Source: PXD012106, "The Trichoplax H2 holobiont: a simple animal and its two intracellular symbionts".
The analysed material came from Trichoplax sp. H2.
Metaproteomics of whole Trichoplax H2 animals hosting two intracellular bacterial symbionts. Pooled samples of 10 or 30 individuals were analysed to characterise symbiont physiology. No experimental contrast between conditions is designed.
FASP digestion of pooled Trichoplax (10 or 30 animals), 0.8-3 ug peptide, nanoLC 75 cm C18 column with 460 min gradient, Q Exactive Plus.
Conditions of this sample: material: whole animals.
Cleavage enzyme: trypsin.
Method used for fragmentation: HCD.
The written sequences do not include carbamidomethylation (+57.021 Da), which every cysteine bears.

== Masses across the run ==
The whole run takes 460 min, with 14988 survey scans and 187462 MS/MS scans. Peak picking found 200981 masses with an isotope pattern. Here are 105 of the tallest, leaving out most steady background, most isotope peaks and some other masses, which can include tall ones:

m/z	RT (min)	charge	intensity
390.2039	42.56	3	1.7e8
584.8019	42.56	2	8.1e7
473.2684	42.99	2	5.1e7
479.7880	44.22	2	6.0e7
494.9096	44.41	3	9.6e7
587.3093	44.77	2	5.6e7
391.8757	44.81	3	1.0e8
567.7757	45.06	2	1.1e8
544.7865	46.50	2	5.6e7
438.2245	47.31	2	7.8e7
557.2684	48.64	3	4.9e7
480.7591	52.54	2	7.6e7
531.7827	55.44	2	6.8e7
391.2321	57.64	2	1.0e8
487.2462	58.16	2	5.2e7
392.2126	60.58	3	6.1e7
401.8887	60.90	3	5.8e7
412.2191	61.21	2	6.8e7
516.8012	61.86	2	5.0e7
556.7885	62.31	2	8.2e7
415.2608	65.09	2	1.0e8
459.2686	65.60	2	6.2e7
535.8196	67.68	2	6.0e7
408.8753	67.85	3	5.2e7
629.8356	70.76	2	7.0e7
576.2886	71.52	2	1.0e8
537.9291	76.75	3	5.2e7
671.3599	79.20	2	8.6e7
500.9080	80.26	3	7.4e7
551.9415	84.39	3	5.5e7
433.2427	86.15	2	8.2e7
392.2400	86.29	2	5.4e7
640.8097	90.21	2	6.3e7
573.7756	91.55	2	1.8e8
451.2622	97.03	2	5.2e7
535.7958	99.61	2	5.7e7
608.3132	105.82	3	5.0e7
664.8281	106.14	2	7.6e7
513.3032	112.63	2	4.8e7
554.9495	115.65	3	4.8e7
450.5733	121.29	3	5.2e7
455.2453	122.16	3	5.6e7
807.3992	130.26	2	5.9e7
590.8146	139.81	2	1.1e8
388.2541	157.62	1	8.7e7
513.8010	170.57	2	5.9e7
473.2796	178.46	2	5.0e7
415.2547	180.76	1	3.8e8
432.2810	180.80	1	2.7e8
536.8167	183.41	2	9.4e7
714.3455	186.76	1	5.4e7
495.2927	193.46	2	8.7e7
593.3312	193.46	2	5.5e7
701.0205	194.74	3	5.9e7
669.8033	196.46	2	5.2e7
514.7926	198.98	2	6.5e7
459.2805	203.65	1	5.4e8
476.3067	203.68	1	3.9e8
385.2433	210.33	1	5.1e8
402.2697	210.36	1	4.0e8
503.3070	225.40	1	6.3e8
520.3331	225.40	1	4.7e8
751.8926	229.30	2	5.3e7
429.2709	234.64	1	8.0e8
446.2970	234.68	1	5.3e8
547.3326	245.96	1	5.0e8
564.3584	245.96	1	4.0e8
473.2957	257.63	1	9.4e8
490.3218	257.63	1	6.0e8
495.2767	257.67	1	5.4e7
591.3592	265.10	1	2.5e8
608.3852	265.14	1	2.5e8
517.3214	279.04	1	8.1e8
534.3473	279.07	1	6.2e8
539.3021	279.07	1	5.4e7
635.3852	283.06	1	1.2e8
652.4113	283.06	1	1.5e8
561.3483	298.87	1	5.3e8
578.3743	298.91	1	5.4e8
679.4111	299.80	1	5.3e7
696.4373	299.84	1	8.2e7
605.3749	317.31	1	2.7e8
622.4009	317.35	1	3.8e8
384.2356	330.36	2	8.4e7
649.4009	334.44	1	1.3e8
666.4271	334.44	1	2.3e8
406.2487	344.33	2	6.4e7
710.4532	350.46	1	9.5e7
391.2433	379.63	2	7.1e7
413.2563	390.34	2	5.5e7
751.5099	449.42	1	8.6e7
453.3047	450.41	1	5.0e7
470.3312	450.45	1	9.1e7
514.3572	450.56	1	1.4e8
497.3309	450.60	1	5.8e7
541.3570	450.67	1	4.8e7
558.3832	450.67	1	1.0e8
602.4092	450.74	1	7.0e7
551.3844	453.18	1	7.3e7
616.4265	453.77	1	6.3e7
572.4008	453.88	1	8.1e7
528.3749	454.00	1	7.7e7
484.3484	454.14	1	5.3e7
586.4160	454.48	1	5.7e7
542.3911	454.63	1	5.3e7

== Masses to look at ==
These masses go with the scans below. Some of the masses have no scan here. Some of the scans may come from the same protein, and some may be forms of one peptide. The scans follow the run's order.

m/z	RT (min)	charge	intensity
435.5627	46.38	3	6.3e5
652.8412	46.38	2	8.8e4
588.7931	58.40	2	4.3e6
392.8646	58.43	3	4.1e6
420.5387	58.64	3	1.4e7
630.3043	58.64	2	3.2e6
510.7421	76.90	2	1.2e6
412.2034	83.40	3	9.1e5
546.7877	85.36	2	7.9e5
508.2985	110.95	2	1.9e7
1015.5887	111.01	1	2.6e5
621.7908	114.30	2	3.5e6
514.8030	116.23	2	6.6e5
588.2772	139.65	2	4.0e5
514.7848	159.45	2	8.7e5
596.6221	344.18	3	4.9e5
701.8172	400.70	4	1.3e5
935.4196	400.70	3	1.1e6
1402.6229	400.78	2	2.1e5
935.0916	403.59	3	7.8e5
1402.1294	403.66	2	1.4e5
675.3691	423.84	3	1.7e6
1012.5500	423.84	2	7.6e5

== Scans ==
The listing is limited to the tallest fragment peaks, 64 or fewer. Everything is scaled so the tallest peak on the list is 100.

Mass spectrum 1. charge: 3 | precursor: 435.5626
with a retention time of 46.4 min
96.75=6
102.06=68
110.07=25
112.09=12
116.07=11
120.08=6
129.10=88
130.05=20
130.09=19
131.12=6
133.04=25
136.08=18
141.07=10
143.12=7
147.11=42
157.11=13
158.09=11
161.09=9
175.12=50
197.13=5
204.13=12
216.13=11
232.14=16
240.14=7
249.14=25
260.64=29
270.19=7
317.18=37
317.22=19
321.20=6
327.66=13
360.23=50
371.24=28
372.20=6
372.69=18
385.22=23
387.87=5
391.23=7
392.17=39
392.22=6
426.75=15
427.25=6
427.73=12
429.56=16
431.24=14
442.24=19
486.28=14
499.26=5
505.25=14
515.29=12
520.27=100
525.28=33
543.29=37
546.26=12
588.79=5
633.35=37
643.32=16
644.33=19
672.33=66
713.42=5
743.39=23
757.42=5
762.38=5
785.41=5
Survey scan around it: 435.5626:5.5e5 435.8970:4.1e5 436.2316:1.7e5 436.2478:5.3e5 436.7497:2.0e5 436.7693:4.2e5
What it could be:
1) RLDGTELCGRK, probability 99%
Peak identities: 102.06 is immonium E; 112.09 is immonium R-NH3; 129.10 is y1-H2O; 130.09 is y1-NH3; 133.04 is immonium C(cam); 147.11 is y1; 260.64 is y4(2+); 270.19 is b2; 317.18 is y5(2+); 327.66 is b6-H2O(2+); 360.23 is y3; 372.69 is y6-H2O(2+); 385.22 is b3; 429.56 is precursor-H2O(3+); 442.24 is b4; 515.29 is a5; 520.27 is y4; 525.28 is b5-H2O; 543.29 is b5; 633.35 is y5; 644.33 is a6; 672.33 is b6; 757.42 is a7; 785.41 is b7

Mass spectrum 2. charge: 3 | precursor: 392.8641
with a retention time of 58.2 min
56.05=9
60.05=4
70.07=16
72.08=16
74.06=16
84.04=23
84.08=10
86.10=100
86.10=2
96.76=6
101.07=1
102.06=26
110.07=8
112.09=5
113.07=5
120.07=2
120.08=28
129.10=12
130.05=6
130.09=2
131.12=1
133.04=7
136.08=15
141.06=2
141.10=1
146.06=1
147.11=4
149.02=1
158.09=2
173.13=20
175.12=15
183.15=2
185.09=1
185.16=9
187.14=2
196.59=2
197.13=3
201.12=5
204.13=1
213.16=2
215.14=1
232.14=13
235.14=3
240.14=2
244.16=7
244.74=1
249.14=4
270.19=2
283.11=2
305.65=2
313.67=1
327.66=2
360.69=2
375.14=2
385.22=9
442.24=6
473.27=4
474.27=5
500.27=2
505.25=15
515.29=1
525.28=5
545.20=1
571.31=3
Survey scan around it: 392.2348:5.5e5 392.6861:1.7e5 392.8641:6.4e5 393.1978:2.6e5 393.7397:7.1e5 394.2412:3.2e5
Against scan 1, the neutral mass is about 128.10 Da lighter. Recurring here: that scan's b2, b3 and b4. Moved by the same mass, divided by the ion's charge: that scan's y3 to 232.14 (y2 here), y4(2+) to 196.59 (y3(2+) here), y5 to 505.25 (y4 here).
What it could be:
1) RLDGTELCGR, probability 99%
Peak identities: 74.06 is immonium T; 84.04 is immonium E-H2O; 86.10 is immonium L/I; 102.06 is immonium E; 112.09 is immonium R-NH3; 133.04 is immonium C(cam); 158.09 is y1-NH3; 175.12 is y1; 196.59 is y3(2+); 232.14 is y2; 270.19 is b2; 327.66 is b6-H2O(2+); 375.14 is y3-NH3; 385.22 is b3; 442.24 is b4; 505.25 is y4; 525.28 is b5-H2O

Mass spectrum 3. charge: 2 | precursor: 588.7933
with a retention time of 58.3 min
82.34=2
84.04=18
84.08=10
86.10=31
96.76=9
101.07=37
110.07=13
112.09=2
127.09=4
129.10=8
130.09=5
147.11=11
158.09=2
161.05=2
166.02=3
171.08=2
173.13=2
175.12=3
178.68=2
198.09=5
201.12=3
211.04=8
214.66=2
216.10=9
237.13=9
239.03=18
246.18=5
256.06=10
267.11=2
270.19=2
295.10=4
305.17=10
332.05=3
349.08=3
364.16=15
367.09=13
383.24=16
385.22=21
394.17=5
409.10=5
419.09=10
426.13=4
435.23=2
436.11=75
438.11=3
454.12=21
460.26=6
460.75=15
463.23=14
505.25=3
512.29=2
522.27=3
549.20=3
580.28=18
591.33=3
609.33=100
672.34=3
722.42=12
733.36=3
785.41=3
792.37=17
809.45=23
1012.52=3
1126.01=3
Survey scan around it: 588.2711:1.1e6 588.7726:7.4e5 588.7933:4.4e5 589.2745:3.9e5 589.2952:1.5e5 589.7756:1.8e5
The same neutral mass as scan 2, in a different charge state and at about the same time. Shared peaks include scan 2's b2, b3, y1 and y4.
What it could be:
1) RLDGTELCGR, probability 99%
Peak identities: 84.04 is immonium E-H2O; 86.10 is immonium L/I; 112.09 is immonium R-NH3; 158.09 is y1-NH3; 175.12 is y1; 270.19 is b2; 385.22 is b3; 505.25 is y4; 580.28 is precursor-NH3(2+); 672.34 is b6; 785.41 is b7; 792.37 is y7

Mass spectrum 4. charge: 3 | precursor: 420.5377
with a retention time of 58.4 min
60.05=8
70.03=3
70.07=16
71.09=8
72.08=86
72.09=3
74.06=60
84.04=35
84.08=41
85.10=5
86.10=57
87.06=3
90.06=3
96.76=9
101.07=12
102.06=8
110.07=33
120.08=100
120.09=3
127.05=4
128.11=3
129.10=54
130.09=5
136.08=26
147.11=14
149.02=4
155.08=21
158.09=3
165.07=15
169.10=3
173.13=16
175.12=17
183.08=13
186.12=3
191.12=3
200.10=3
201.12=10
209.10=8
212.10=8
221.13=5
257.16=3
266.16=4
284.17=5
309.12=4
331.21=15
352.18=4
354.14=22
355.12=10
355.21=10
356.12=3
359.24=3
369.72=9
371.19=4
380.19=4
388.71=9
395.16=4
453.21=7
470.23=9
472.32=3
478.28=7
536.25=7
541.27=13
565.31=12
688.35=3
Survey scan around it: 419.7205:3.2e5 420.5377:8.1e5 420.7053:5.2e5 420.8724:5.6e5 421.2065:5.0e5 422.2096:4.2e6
What it could be:
1) QAGDVTFADAHK, probability 99%
Peak identities: 72.08 is immonium V; 74.06 is y1(2+); 84.04 is immonium Q-NH3; 84.08 is immonium K-NH3; 101.07 is a1; 110.07 is immonium H; 120.08 is immonium F; 129.10 is y1-H2O; 130.09 is y1-NH3; 147.11 is y1; 173.13 is int. VT-CO; 183.08 is b2-NH3; 200.10 is b2; 201.12 is int. VT; 209.10 is int. AH; 266.16 is y2-H2O; 284.17 is y2; 354.14 is b4-H2O; 355.12 is b4-NH3; 355.21 is y3; 395.16 is int. ADAH; 453.21 is b5-H2O; 470.23 is y4; 541.27 is y5; 688.35 is y6

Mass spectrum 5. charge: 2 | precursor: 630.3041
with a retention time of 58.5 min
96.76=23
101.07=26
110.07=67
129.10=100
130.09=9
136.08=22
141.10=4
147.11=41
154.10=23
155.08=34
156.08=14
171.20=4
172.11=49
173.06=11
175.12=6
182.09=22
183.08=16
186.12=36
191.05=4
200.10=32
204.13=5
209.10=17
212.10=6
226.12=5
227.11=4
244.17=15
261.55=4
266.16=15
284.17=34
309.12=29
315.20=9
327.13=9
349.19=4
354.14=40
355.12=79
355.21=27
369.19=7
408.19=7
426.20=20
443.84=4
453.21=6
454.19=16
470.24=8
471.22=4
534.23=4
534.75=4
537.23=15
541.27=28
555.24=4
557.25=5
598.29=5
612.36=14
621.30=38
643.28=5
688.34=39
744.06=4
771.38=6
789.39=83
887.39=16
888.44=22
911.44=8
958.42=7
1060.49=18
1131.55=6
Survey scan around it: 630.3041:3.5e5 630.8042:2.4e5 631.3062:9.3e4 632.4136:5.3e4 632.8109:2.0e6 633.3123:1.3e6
The same neutral mass as scan 4, in a different charge state and at about the same time. Recurring here: that scan's b2, y1, y2, y3, y4, y5 and y6.
What it could be:
1) QAGDVTFADAHK, probability 99%
Peak identities: 101.07 is a1; 110.07 is immonium H; 129.10 is y1-H2O; 130.09 is y1-NH3; 147.11 is y1; 172.11 is a2; 173.06 is int. GD; 182.09 is b2-H2O; 183.08 is b2-NH3; 200.10 is b2; 209.10 is int. AH; 266.16 is y2-H2O; 284.17 is y2; 354.14 is b4-H2O; 355.12 is b4-NH3; 355.21 is y3; 453.21 is b5-H2O; 454.19 is b5-NH3; 470.24 is y4; 471.22 is b5; 541.27 is y5; 555.24 is b6-NH3; 557.25 is b11(2+); 621.30 is precursor-H2O(2+); 688.34 is y6; 771.38 is y7-H2O; 789.39 is y7; 887.39 is b9-H2O; 888.44 is y8; 958.42 is b10-H2O; 1060.49 is y10; 1131.55 is y11

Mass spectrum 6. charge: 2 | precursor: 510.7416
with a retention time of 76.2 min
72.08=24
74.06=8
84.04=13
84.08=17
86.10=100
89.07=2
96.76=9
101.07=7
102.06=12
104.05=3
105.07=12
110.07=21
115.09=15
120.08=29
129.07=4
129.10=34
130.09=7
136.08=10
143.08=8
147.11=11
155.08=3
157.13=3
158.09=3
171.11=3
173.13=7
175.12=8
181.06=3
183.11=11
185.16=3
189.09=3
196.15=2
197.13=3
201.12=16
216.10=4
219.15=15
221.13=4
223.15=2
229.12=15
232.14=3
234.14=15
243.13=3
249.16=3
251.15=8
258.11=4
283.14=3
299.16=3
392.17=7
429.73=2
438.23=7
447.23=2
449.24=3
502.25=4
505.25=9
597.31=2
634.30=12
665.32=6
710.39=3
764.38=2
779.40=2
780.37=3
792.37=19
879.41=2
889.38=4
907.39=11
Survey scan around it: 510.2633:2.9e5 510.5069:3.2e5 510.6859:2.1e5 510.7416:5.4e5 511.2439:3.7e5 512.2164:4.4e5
Relative to scan 2, this peptide measures about 156.10 Da lighter. The peaks in common include scan 2's y1, y2 and y4. Shifted by that mass: that scan's b3 to 229.12 (b2 here).
What it could be:
1) LDGTELCGR, probability 99%
Peak identities: 74.06 is immonium T; 84.04 is immonium E-H2O; 86.10 is immonium L/I; 102.06 is immonium E; 158.09 is y1-NH3; 175.12 is y1; 201.12 is a2; 229.12 is b2; 232.14 is y2; 392.17 is y3; 505.25 is y4; 634.30 is y5; 792.37 is y7; 889.38 is y8-H2O; 907.39 is y8

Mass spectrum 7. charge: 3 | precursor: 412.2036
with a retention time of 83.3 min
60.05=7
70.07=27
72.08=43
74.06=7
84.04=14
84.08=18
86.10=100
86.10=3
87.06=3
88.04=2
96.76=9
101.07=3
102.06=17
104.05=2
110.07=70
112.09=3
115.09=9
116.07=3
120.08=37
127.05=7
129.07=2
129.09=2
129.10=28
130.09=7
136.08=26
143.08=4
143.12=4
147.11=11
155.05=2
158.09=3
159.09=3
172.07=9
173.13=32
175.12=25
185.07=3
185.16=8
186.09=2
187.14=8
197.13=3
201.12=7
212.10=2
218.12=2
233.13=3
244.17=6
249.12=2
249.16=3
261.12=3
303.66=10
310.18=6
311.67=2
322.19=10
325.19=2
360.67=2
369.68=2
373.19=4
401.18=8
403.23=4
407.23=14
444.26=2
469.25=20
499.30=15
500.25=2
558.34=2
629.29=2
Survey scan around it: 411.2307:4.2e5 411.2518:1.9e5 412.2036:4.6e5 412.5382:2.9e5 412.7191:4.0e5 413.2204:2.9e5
What it could be:
1) ERDVEHFFR, probability 99%
Peak identities: 72.08 is immonium V; 84.04 is immonium E-H2O; 88.04 is immonium D; 102.06 is a1; 110.07 is immonium H; 112.09 is immonium R-NH3; 120.08 is immonium F; 158.09 is y1-NH3; 175.12 is y1; 303.66 is y4(2+); 322.19 is y2; 401.18 is b3; 469.25 is y3; 500.25 is b4; 629.29 is b5

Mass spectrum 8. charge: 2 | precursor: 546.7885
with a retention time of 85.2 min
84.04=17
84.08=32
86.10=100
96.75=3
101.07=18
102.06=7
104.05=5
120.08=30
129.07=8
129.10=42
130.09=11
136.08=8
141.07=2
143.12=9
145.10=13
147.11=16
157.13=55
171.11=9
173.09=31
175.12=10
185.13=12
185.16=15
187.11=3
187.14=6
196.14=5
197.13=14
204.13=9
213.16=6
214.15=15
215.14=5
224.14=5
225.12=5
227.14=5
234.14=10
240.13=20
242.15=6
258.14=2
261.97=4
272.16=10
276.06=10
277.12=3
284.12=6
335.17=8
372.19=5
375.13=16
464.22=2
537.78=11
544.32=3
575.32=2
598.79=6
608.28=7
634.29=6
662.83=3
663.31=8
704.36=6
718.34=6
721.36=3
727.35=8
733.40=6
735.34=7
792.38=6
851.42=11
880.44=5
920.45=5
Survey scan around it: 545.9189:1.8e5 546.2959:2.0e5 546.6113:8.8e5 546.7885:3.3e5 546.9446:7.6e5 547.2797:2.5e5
What it could be:
1) QLFEQNVSK, probability 99%
Peak identities: 84.04 is immonium E-H2O; 84.08 is immonium K-NH3; 86.10 is immonium L/I; 101.07 is a1; 102.06 is immonium E; 120.08 is immonium F; 129.10 is y1-H2O; 130.09 is y1-NH3; 147.11 is y1; 214.15 is a2; 224.14 is b2-H2O; 225.12 is b2-NH3; 234.14 is y2; 242.15 is b2; 372.19 is b3-NH3; 537.78 is precursor-H2O(2+); 575.32 is y5; 704.36 is y6; 851.42 is y7
Probably co-isolated: AIEKFEKEAQEMGK [z=3] - 185.13 is b2; 204.13 is y2; 335.17 is y3; 464.22 is y4; 663.31 is y6; 920.45 is y8

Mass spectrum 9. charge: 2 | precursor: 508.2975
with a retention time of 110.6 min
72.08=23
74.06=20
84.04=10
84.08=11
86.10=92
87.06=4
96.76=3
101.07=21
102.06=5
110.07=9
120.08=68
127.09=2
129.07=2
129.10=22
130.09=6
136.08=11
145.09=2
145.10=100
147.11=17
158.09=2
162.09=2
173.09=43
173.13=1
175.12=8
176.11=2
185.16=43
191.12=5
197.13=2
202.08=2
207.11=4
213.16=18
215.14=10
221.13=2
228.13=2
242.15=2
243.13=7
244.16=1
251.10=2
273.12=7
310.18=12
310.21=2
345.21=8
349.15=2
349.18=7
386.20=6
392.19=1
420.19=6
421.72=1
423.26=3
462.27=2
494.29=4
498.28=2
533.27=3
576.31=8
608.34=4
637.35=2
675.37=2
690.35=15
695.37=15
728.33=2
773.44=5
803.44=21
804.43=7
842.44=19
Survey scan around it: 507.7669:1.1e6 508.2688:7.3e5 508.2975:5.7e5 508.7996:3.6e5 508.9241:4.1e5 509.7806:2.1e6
What it could be:
1) LVINNLSSR, probability 99%
Peak identities: 72.08 is immonium V; 86.10 is immonium L/I; 87.06 is immonium N; 158.09 is y1-NH3; 175.12 is y1; 185.16 is a2; 213.16 is b2; 349.18 is y3; 423.26 is b4-NH3; 462.27 is y4; 576.31 is y5; 690.35 is y6; 803.44 is y7
Probably co-isolated: TAFSNALYK [z=2] - 147.11 is y1; 173.09 is b2; 310.18 is y2; 494.29 is y4; 608.34 is y5; 695.37 is y6; 842.44 is y7

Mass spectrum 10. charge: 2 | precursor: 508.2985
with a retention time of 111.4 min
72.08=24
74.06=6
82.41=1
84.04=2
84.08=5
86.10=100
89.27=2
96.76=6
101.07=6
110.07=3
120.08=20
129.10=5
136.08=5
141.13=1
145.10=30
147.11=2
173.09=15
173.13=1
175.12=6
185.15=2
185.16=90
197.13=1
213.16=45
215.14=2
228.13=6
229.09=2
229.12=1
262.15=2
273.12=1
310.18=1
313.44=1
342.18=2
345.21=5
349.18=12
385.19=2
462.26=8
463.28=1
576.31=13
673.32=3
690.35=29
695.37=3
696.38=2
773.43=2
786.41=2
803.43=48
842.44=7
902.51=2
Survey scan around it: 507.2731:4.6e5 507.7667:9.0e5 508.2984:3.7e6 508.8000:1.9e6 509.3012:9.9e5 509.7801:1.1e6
The same precursor as scan 9. The peaks in common include scan 9's b2, y1, y3, y4, y5, y6 and y7.
What it could be:
1) LVINNLSSR, probability 99%
Peak identities: 72.08 is immonium V; 86.10 is immonium L/I; 175.12 is y1; 185.16 is a2; 213.16 is b2; 228.13 is int. IN; 229.09 is int. NN; 262.15 is y2; 342.18 is int. INN; 349.18 is y3; 462.26 is y4; 576.31 is y5; 673.32 is y6-NH3; 690.35 is y6; 786.41 is y7-NH3; 803.43 is y7; 902.51 is y8

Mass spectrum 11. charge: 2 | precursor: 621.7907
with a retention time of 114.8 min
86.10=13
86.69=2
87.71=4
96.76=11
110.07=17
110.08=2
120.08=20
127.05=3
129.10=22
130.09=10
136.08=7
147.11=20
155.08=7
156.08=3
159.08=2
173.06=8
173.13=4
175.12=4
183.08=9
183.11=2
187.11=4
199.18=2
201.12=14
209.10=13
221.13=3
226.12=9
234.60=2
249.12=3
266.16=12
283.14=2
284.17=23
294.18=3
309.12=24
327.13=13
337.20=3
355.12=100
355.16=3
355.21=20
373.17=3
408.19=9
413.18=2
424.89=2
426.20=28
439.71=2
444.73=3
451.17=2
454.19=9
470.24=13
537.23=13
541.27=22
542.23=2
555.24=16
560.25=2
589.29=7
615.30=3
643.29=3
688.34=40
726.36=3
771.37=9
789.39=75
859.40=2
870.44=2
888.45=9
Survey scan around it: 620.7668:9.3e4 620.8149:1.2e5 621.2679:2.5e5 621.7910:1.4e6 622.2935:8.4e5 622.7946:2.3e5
Relative to scan 4, the neutral mass is about 17.02 Da lighter. Shared peaks include that scan's y1, y2, y3, y4, y5 and y6. Shifted by that mass: that scan's b2 to 183.08.
What it could be:
1) (pyro)-QAGDVTFADAHK, probability 99%
Peak identities: 110.07 is immonium H; 120.08 is immonium F; 129.10 is y1-H2O; 130.09 is y1-NH3; 147.11 is y1; 155.08 is a2; 173.06 is int. GD; 173.13 is int. VT-CO; 183.08 is b2; 183.11 is int. VT-H2O; 201.12 is int. VT; 209.10 is int. AH; 221.13 is int. TF-CO; 249.12 is int. TF; 266.16 is y2-H2O; 284.17 is y2; 327.13 is a4; 337.20 is y3-H2O; 355.12 is b4; 355.21 is y3; 373.17 is int. GDVT; 426.20 is a5; 444.73 is y8(2+); 454.19 is b5; 470.24 is y4; 537.23 is b6-H2O; 541.27 is y5; 555.24 is b6; 688.34 is y6; 771.37 is y7-H2O; 789.39 is y7; 870.44 is y8-H2O; 888.45 is y8

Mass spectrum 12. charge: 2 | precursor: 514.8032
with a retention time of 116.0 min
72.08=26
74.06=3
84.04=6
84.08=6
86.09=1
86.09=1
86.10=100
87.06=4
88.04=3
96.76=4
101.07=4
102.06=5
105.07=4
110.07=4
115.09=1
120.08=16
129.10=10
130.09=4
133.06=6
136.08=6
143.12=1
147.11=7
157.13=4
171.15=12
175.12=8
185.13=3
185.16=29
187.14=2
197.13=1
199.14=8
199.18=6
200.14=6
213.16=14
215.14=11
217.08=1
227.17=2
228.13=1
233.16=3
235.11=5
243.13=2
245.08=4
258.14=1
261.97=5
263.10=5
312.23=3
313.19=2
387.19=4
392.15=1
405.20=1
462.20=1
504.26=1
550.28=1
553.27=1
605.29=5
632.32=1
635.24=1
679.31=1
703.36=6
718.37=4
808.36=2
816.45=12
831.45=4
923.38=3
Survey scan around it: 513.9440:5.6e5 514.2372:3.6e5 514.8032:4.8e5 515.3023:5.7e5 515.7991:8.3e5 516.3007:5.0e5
What it could be:
1) LVLAQVEEK, probability 99%
Peak identities: 72.08 is immonium V; 84.04 is immonium E-H2O; 84.08 is immonium K-NH3; 86.10 is immonium L/I; 101.07 is immonium Q; 102.06 is immonium E; 129.10 is y1-H2O; 130.09 is y1-NH3; 147.11 is y1; 157.13 is int. LA-CO; 185.13 is int. LA; 185.16 is a2; 200.14 is int. QV-CO; 213.16 is b2; 228.13 is int. QV; 258.14 is y2-H2O; 313.19 is int. LAQ; 387.19 is y3-H2O; 405.20 is y3; 504.26 is y4; 632.32 is y5; 703.36 is y6; 816.45 is y7
Probably co-isolated: IEDFIDEESCKR [z=3] - 175.12 is y1; 243.13 is b2; 550.28 is y4; 679.31 is y5; 808.36 is y6; 923.38 is y7

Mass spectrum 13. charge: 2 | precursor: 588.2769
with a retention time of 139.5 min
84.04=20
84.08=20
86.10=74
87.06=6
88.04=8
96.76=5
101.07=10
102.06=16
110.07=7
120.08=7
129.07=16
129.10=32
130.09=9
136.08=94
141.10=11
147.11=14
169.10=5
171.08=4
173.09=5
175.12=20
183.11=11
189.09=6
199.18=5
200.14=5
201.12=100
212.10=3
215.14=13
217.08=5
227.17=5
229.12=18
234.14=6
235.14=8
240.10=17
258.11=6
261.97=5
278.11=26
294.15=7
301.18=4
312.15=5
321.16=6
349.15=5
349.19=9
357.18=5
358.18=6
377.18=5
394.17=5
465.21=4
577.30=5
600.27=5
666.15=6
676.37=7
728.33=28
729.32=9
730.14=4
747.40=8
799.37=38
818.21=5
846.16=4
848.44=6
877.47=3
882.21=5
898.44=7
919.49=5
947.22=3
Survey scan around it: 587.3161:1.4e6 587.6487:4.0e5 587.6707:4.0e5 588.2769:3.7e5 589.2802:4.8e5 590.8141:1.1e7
What it could be:
1) GGYVAGAYFDR, probability 99%
Peak identities: 87.06 is a2; 88.04 is immonium D; 120.08 is immonium F; 136.08 is immonium Y; 175.12 is y1; 278.11 is b3; 349.19 is a4; 377.18 is b4; 600.27 is y4; 728.33 is y6; 799.37 is y7; 898.44 is y8

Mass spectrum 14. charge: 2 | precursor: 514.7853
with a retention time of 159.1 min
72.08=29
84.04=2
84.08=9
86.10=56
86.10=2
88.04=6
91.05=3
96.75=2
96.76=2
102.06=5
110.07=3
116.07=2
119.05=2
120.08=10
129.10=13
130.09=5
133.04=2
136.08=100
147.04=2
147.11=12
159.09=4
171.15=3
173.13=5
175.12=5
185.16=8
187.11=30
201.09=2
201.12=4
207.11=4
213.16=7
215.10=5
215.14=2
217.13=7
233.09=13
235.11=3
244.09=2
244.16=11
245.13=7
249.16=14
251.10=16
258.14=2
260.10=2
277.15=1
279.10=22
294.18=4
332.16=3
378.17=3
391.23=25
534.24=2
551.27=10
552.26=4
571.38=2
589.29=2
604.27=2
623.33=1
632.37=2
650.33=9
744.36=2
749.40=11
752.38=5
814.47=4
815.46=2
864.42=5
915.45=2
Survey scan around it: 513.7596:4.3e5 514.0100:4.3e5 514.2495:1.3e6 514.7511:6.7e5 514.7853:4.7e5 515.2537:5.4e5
What it could be:
1) DVNELTLPK, probability 99%
Peak identities: 72.08 is immonium V; 84.04 is immonium E-H2O; 84.08 is immonium K-NH3; 86.10 is immonium L/I; 88.04 is a1; 102.06 is immonium E; 129.10 is y1-H2O; 130.09 is y1-NH3; 147.11 is y1; 187.11 is a2; 215.10 is b2; 244.16 is y2; 571.38 is y5; 814.47 is y7
Probably co-isolated: YDVVCPFK [z=2] - 279.10 is b2; 294.18 is y2; 378.17 is b3; 391.23 is y3; 551.27 is y4; 650.33 is y5; 749.40 is y6; 864.42 is y7

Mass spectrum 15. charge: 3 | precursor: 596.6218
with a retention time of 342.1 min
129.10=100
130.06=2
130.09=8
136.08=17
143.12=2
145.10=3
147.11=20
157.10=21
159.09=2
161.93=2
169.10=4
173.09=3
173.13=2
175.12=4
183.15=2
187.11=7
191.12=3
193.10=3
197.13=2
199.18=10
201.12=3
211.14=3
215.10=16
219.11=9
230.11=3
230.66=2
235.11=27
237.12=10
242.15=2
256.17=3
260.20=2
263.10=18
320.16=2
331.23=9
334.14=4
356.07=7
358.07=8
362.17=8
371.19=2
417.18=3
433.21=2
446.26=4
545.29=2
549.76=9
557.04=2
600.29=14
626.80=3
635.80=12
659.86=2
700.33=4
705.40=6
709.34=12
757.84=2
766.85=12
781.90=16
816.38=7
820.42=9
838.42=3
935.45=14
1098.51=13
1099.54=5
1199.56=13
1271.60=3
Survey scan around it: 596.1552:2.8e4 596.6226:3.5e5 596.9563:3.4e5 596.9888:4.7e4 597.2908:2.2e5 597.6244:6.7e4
What it could be:
1) GVVDFATYDDMKDALK, probability 99%
Peak identities: 129.10 is a2; 130.09 is y1-NH3; 136.08 is immonium Y; 145.10 is int. AT-CO; 147.11 is y1; 157.10 is b2; 173.09 is int. AT; 187.11 is int. VD-CO; 191.12 is int. FA-CO; 215.10 is int. VD; 219.11 is int. FA; 235.11 is int. DF-CO; 256.17 is b3; 260.20 is y2; 263.10 is int. DF; 320.16 is int. FAT; 331.23 is y3; 334.14 is int. DFA; 362.17 is int. VDF; 371.19 is b4; 446.26 is y4; 549.76 is y9(2+); 600.29 is y10(2+); 626.80 is y11-H2O(2+); 635.80 is y11(2+); 700.33 is y12-H2O(2+); 705.40 is y6; 709.34 is y12(2+); 757.84 is y13-H2O(2+); 766.85 is y13(2+); 816.38 is y14(2+); 820.42 is y7; 935.45 is y8; 1098.51 is y9; 1199.56 is y10

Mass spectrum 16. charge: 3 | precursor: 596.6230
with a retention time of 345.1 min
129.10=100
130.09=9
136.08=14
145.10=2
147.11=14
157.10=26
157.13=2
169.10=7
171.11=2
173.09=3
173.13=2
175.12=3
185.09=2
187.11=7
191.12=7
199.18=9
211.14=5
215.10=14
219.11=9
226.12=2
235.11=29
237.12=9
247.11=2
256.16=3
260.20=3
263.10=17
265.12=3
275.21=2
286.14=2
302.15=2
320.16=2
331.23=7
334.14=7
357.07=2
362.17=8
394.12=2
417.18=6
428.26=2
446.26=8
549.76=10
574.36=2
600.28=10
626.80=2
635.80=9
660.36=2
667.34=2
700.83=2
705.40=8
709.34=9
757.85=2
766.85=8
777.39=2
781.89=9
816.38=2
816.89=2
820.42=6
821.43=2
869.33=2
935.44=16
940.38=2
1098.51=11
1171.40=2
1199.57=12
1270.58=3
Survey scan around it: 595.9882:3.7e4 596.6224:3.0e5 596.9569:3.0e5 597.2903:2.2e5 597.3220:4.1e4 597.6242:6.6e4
Same precursor as scan 15, but 3 min later. The peaks in common include scan 15's y9, y9(2+), y10, y10(2+), y11(2+), y12(2+), y13(2+) and y14(2+).
What it could be:
1) GVVDFATYDDMKDALK, probability 99%
Peak identities: 129.10 is a2; 130.09 is y1-NH3; 136.08 is immonium Y; 145.10 is int. AT-CO; 147.11 is y1; 157.10 is b2; 173.09 is int. AT; 187.11 is int. VD-CO; 191.12 is int. FA-CO; 215.10 is int. VD; 219.11 is int. FA; 235.11 is int. DF-CO; 237.12 is int. TY-CO; 247.11 is int. TY-H2O; 256.16 is b3; 260.20 is y2; 263.10 is int. DF; 265.12 is int. TY; 302.15 is int. FAT-H2O; 320.16 is int. FAT; 331.23 is y3; 334.14 is int. DFA; 362.17 is int. VDF; 394.12 is int. YDD; 428.26 is y4-H2O; 446.26 is y4; 549.76 is y9(2+); 574.36 is y5; 600.28 is y10(2+); 626.80 is y11-H2O(2+); 635.80 is y11(2+); 700.83 is y12-NH3(2+); 705.40 is y6; 709.34 is y12(2+); 757.85 is y13-H2O(2+); 766.85 is y13(2+); 816.38 is y14(2+); 816.89 is y14(2+) M+1; 820.42 is y7; 935.44 is y8; 1098.51 is y9; 1199.57 is y10; 1270.58 is y11

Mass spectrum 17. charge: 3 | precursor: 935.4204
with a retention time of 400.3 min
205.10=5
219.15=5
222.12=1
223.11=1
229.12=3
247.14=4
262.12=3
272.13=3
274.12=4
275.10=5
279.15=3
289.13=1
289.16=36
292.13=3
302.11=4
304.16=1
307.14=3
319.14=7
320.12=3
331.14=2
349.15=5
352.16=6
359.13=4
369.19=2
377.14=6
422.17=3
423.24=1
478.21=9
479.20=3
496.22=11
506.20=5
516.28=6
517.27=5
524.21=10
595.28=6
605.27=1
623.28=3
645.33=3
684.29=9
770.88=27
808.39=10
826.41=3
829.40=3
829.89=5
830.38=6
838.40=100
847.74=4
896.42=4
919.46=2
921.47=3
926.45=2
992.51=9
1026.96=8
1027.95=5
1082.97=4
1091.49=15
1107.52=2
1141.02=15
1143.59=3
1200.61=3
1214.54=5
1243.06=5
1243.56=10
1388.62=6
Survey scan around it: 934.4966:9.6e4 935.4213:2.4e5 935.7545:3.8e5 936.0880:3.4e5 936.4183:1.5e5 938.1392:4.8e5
What it could be:
1) N(deam)GFGFVEFDDPRDAEDAIYELNNR, probability 98%
Peak identities: 205.10 is int. GF; 219.15 is int. FV-CO; 229.12 is int. VE; 247.14 is int. FV; 262.12 is int. GFG; 272.13 is y2-NH3; 289.16 is y2; 292.13 is a3; 302.11 is b3-H2O; 304.16 is int. GFV; 320.12 is b3; 349.15 is a4; 352.16 is int. FGF; 359.13 is b4-H2O; 369.19 is int. DPR; 377.14 is b4; 496.22 is a5; 506.20 is b5-H2O; 516.28 is y4; 524.21 is b5; 595.28 is a6; 605.27 is b6-H2O; 623.28 is b6; 645.33 is y5; 684.29 is int. PRDAED; 808.39 is y6; 829.40 is y14-H2O(2+); 829.89 is y14-NH3(2+); 838.40 is y14(2+); 921.47 is y7; 992.51 is y8; 1026.96 is y17(2+); 1082.97 is y18-NH3(2+); 1091.49 is y18(2+); 1107.52 is y9; 1141.02 is y19(2+); 1214.54 is y20(2+); 1243.06 is y21(2+); 1243.56 is y21(2+) M+1

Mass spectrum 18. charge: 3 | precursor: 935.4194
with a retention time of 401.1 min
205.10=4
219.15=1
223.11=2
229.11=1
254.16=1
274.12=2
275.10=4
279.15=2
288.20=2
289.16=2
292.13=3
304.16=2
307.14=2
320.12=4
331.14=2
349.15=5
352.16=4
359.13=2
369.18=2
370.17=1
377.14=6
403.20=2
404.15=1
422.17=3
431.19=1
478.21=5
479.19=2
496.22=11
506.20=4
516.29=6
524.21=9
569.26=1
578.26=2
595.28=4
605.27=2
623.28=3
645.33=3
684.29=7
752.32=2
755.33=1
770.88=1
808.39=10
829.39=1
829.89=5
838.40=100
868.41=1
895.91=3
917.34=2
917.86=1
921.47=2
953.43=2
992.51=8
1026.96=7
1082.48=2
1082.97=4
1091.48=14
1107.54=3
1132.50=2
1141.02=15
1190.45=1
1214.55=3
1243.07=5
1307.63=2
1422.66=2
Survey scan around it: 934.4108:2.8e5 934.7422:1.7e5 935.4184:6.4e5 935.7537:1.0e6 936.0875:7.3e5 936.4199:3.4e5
The same precursor as scan 17. Recurring here: that scan's y8, y9, y14(2+), y17(2+), y18(2+), y19(2+), y20(2+) and y21(2+).
What it could be:
1) N(deam)GFGFVEFDDPRDAEDAIYELNNR, probability 98%
Peak identities: 205.10 is int. GF; 289.16 is y2; 292.13 is a3; 320.12 is b3; 349.15 is a4; 352.16 is int. FGF; 359.13 is b4-H2O; 369.18 is int. DPR; 377.14 is b4; 403.20 is y3; 496.22 is a5; 506.20 is b5-H2O; 516.29 is y4; 524.21 is b5; 569.26 is int. PRDAE; 595.28 is a6; 605.27 is b6-H2O; 623.28 is b6; 645.33 is y5; 684.29 is int. PRDAED; 752.32 is b7; 808.39 is y6; 829.39 is y14-H2O(2+); 829.89 is y14-NH3(2+); 838.40 is y14(2+); 895.91 is y15(2+); 921.47 is y7; 953.43 is y16(2+); 992.51 is y8; 1026.96 is y17(2+); 1082.48 is y18-H2O(2+); 1082.97 is y18-NH3(2+); 1091.48 is y18(2+); 1107.54 is y9; 1132.50 is y19-NH3(2+); 1141.02 is y19(2+); 1214.55 is y20(2+); 1243.07 is y21(2+)

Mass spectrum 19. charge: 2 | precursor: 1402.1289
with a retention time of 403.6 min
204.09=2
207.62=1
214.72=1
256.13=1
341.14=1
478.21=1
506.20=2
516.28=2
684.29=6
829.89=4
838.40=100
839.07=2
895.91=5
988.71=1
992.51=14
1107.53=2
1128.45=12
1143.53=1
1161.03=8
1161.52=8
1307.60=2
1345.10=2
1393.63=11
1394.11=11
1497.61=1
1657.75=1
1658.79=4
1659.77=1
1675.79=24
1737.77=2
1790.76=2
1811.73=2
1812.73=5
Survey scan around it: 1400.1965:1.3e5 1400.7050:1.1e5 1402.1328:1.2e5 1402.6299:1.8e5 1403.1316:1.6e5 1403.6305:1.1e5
Against scan 18, this peptide measures about 0.99 Da lighter. The peaks in common include scan 18's y4, y8, y9, y14(2+) and y15(2+).
What it could be:
1) NGFGFVEFDDPRDAEDAIYELNNR, probability 90%
Peak identities: 506.20 is b5-NH3; 516.28 is y4; 684.29 is int. PRDAED; 829.89 is y14-NH3(2+); 838.40 is y14(2+); 895.91 is y15(2+); 992.51 is y8; 1107.53 is y9; 1128.45 is b10; 1307.60 is y11; 1345.10 is y23(2+); 1675.79 is y14; 1811.73 is b16

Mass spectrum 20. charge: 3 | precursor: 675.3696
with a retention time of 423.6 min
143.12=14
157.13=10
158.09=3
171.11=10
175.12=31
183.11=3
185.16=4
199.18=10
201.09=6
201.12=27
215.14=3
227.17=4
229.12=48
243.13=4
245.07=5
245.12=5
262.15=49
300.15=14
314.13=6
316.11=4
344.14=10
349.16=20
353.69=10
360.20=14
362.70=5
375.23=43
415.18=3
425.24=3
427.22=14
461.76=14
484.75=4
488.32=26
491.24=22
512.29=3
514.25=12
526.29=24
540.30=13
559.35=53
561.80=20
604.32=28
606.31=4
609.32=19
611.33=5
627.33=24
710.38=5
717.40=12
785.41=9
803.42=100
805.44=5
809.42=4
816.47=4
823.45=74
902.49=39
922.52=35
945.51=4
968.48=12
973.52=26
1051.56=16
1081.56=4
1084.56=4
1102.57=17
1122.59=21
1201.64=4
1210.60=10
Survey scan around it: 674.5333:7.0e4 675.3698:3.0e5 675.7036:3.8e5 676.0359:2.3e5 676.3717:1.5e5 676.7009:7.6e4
What it could be:
1) IPTDLSPVVEAVEDALLSR, probability 95%
Peak identities: 143.12 is int. AV-CO; 158.09 is y1-NH3; 171.11 is int. AV; 175.12 is y1; 183.11 is int. LS-H2O; 199.18 is int. LL-CO; 201.09 is int. EA; 201.12 is int. LS; 227.17 is int. LL; 229.12 is int. DL; 245.07 is int. ED; 245.12 is y2-NH3; 262.15 is y2; 300.15 is int. VEA; 314.13 is int. PTD; 316.11 is int. EDA; 344.14 is int. VED; 375.23 is y3; 415.18 is int. AVED; 425.24 is int. PVVE; 427.22 is b4; 488.32 is y4; 514.25 is int. PTDLS; 540.30 is b5; 559.35 is y5; 609.32 is b6-H2O; 627.33 is b6; 785.41 is y7-H2O; 803.42 is y7; 805.44 is b8-H2O; 823.45 is b8; 902.49 is y8; 922.52 is b9; 973.52 is y9; 1051.56 is b10; 1084.56 is y10-H2O; 1102.57 is y10; 1122.59 is b11; 1201.64 is y11

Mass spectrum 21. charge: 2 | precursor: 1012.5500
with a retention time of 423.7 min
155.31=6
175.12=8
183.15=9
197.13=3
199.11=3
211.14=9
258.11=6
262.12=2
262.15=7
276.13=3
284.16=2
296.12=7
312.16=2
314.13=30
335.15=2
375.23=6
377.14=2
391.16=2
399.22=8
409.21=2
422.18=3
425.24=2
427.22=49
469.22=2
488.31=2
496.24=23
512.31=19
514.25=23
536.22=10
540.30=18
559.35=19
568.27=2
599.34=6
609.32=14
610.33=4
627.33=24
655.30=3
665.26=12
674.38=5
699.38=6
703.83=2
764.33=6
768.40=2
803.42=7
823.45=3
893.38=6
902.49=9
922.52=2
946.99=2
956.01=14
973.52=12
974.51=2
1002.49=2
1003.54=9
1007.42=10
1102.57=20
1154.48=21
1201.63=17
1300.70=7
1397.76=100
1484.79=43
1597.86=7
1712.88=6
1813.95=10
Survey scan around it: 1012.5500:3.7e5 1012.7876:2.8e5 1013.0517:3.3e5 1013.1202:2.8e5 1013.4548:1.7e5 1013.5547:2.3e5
Same neutral mass as scan 20, in a different charge state and at about the same time. Recurring here: that scan's y3, y4, y5, y7, y8, y9, y10 and y11.
What it could be:
1) IPTDLSPVVEAVEDALLSR, probability 99%
Peak identities: 175.12 is y1; 183.15 is a2; 197.13 is int. PV; 199.11 is int. PT; 211.14 is b2; 262.15 is y2; 284.16 is int. SPV; 296.12 is int. PTD-H2O; 314.13 is int. PTD; 375.23 is y3; 399.22 is a4; 409.21 is b4-H2O; 425.24 is int. PVVE; 427.22 is b4; 488.31 is y4; 512.31 is a5; 514.25 is int. PTDLS; 540.30 is b5; 559.35 is y5; 599.34 is a6; 609.32 is b6-H2O; 627.33 is b6; 674.38 is y6; 699.38 is y13(2+); 803.42 is y7; 823.45 is b8; 902.49 is y8; 922.52 is b9; 946.99 is y18-H2O(2+); 956.01 is y18(2+); 973.52 is y9; 1003.54 is precursor-H2O(2+); 1102.57 is y10; 1201.63 is y11; 1300.70 is y12; 1397.76 is y13; 1484.79 is y14; 1597.86 is y15; 1712.88 is y16; 1813.95 is y17

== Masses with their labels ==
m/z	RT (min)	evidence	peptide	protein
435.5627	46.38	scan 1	RLDGTELCGRK	RRM domain-containing protein (B3RTL0)
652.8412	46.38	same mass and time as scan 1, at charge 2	RLDGTELCGRK	RRM domain-containing protein (B3RTL0)
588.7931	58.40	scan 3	RLDGTELCGR	RRM domain-containing protein (B3RTL0)
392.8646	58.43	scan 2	RLDGTELCGR	RRM domain-containing protein (B3RTL0)
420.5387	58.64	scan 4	QAGDVTFADAHK	RRM domain-containing protein (B3RTL0)
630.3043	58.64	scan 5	QAGDVTFADAHK	RRM domain-containing protein (B3RTL0)
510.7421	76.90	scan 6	LDGTELCGR	RRM domain-containing protein (B3RTL0)
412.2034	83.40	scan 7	ERDVEHFFR	RRM domain-containing protein (B3RTL0)
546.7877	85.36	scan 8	QLFEQNVSK	E2 NEDD8-conjugating enzyme (B3SBJ0)
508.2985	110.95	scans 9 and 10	LVINNLSSR	RRM domain-containing protein (B3RTL0)
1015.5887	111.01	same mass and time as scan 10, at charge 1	LVINNLSSR	RRM domain-containing protein (B3RTL0)
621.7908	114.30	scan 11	(pyro)-QAGDVTFADAHK	RRM domain-containing protein (B3RTL0)
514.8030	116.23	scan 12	LVLAQVEEK	Uncharacterized protein (B3RTW4)
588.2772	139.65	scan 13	GGYVAGAYFDR	E2 NEDD8-conjugating enzyme (B3SBJ0)
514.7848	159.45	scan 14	DVNELTLPK	E2 NEDD8-conjugating enzyme (B3SBJ0)
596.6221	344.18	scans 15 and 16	GVVDFATYDDMKDALK	RRM domain-containing protein (B3RTL0)
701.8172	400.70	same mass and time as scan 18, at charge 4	N(deam)GFGFVEFDDPRDAEDAIYELNNR	RRM domain-containing protein (B3RTL0)
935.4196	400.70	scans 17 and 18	N(deam)GFGFVEFDDPRDAEDAIYELNNR	RRM domain-containing protein (B3RTL0)
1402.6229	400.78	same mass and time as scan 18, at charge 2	N(deam)GFGFVEFDDPRDAEDAIYELNNR	RRM domain-containing protein (B3RTL0)
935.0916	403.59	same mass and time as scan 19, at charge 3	NGFGFVEFDDPRDAEDAIYELNNR	RRM domain-containing protein (B3RTL0)
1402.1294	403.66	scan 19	NGFGFVEFDDPRDAEDAIYELNNR	RRM domain-containing protein (B3RTL0)
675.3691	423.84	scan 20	IPTDLSPVVEAVEDALLSR	Uncharacterized protein (B3RTW4)
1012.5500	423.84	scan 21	IPTDLSPVVEAVEDALLSR	Uncharacterized protein (B3RTW4)

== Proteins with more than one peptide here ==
- Scans 1, 2, 3, 4, 5, 6, 7, 9, 10, 11, 15, 16, 17, 18 and 19: 8 peptides of RRM domain-containing protein (TRIADDRAFT_23659, B3RTL0, Trichoplax adhaerens). These scans cover residues 15-23, 35-58, 106-114, 126-137 and 144-170 of its 266 residues.
- Scans 8, 13 and 14: 3 peptides of E2 NEDD8-conjugating enzyme (TRIADDRAFT_32811, B3SBJ0, Trichoplax adhaerens). These scans cover residues 36-44, 142-150 and 154-164 of its 168 residues.
- Scans 12, 20 and 21: 2 peptides of Uncharacterized protein (TRIADDRAFT_56068, B3RTW4, Trichoplax adhaerens). These scans cover residues 243-251 and 259-277 of its 324 residues.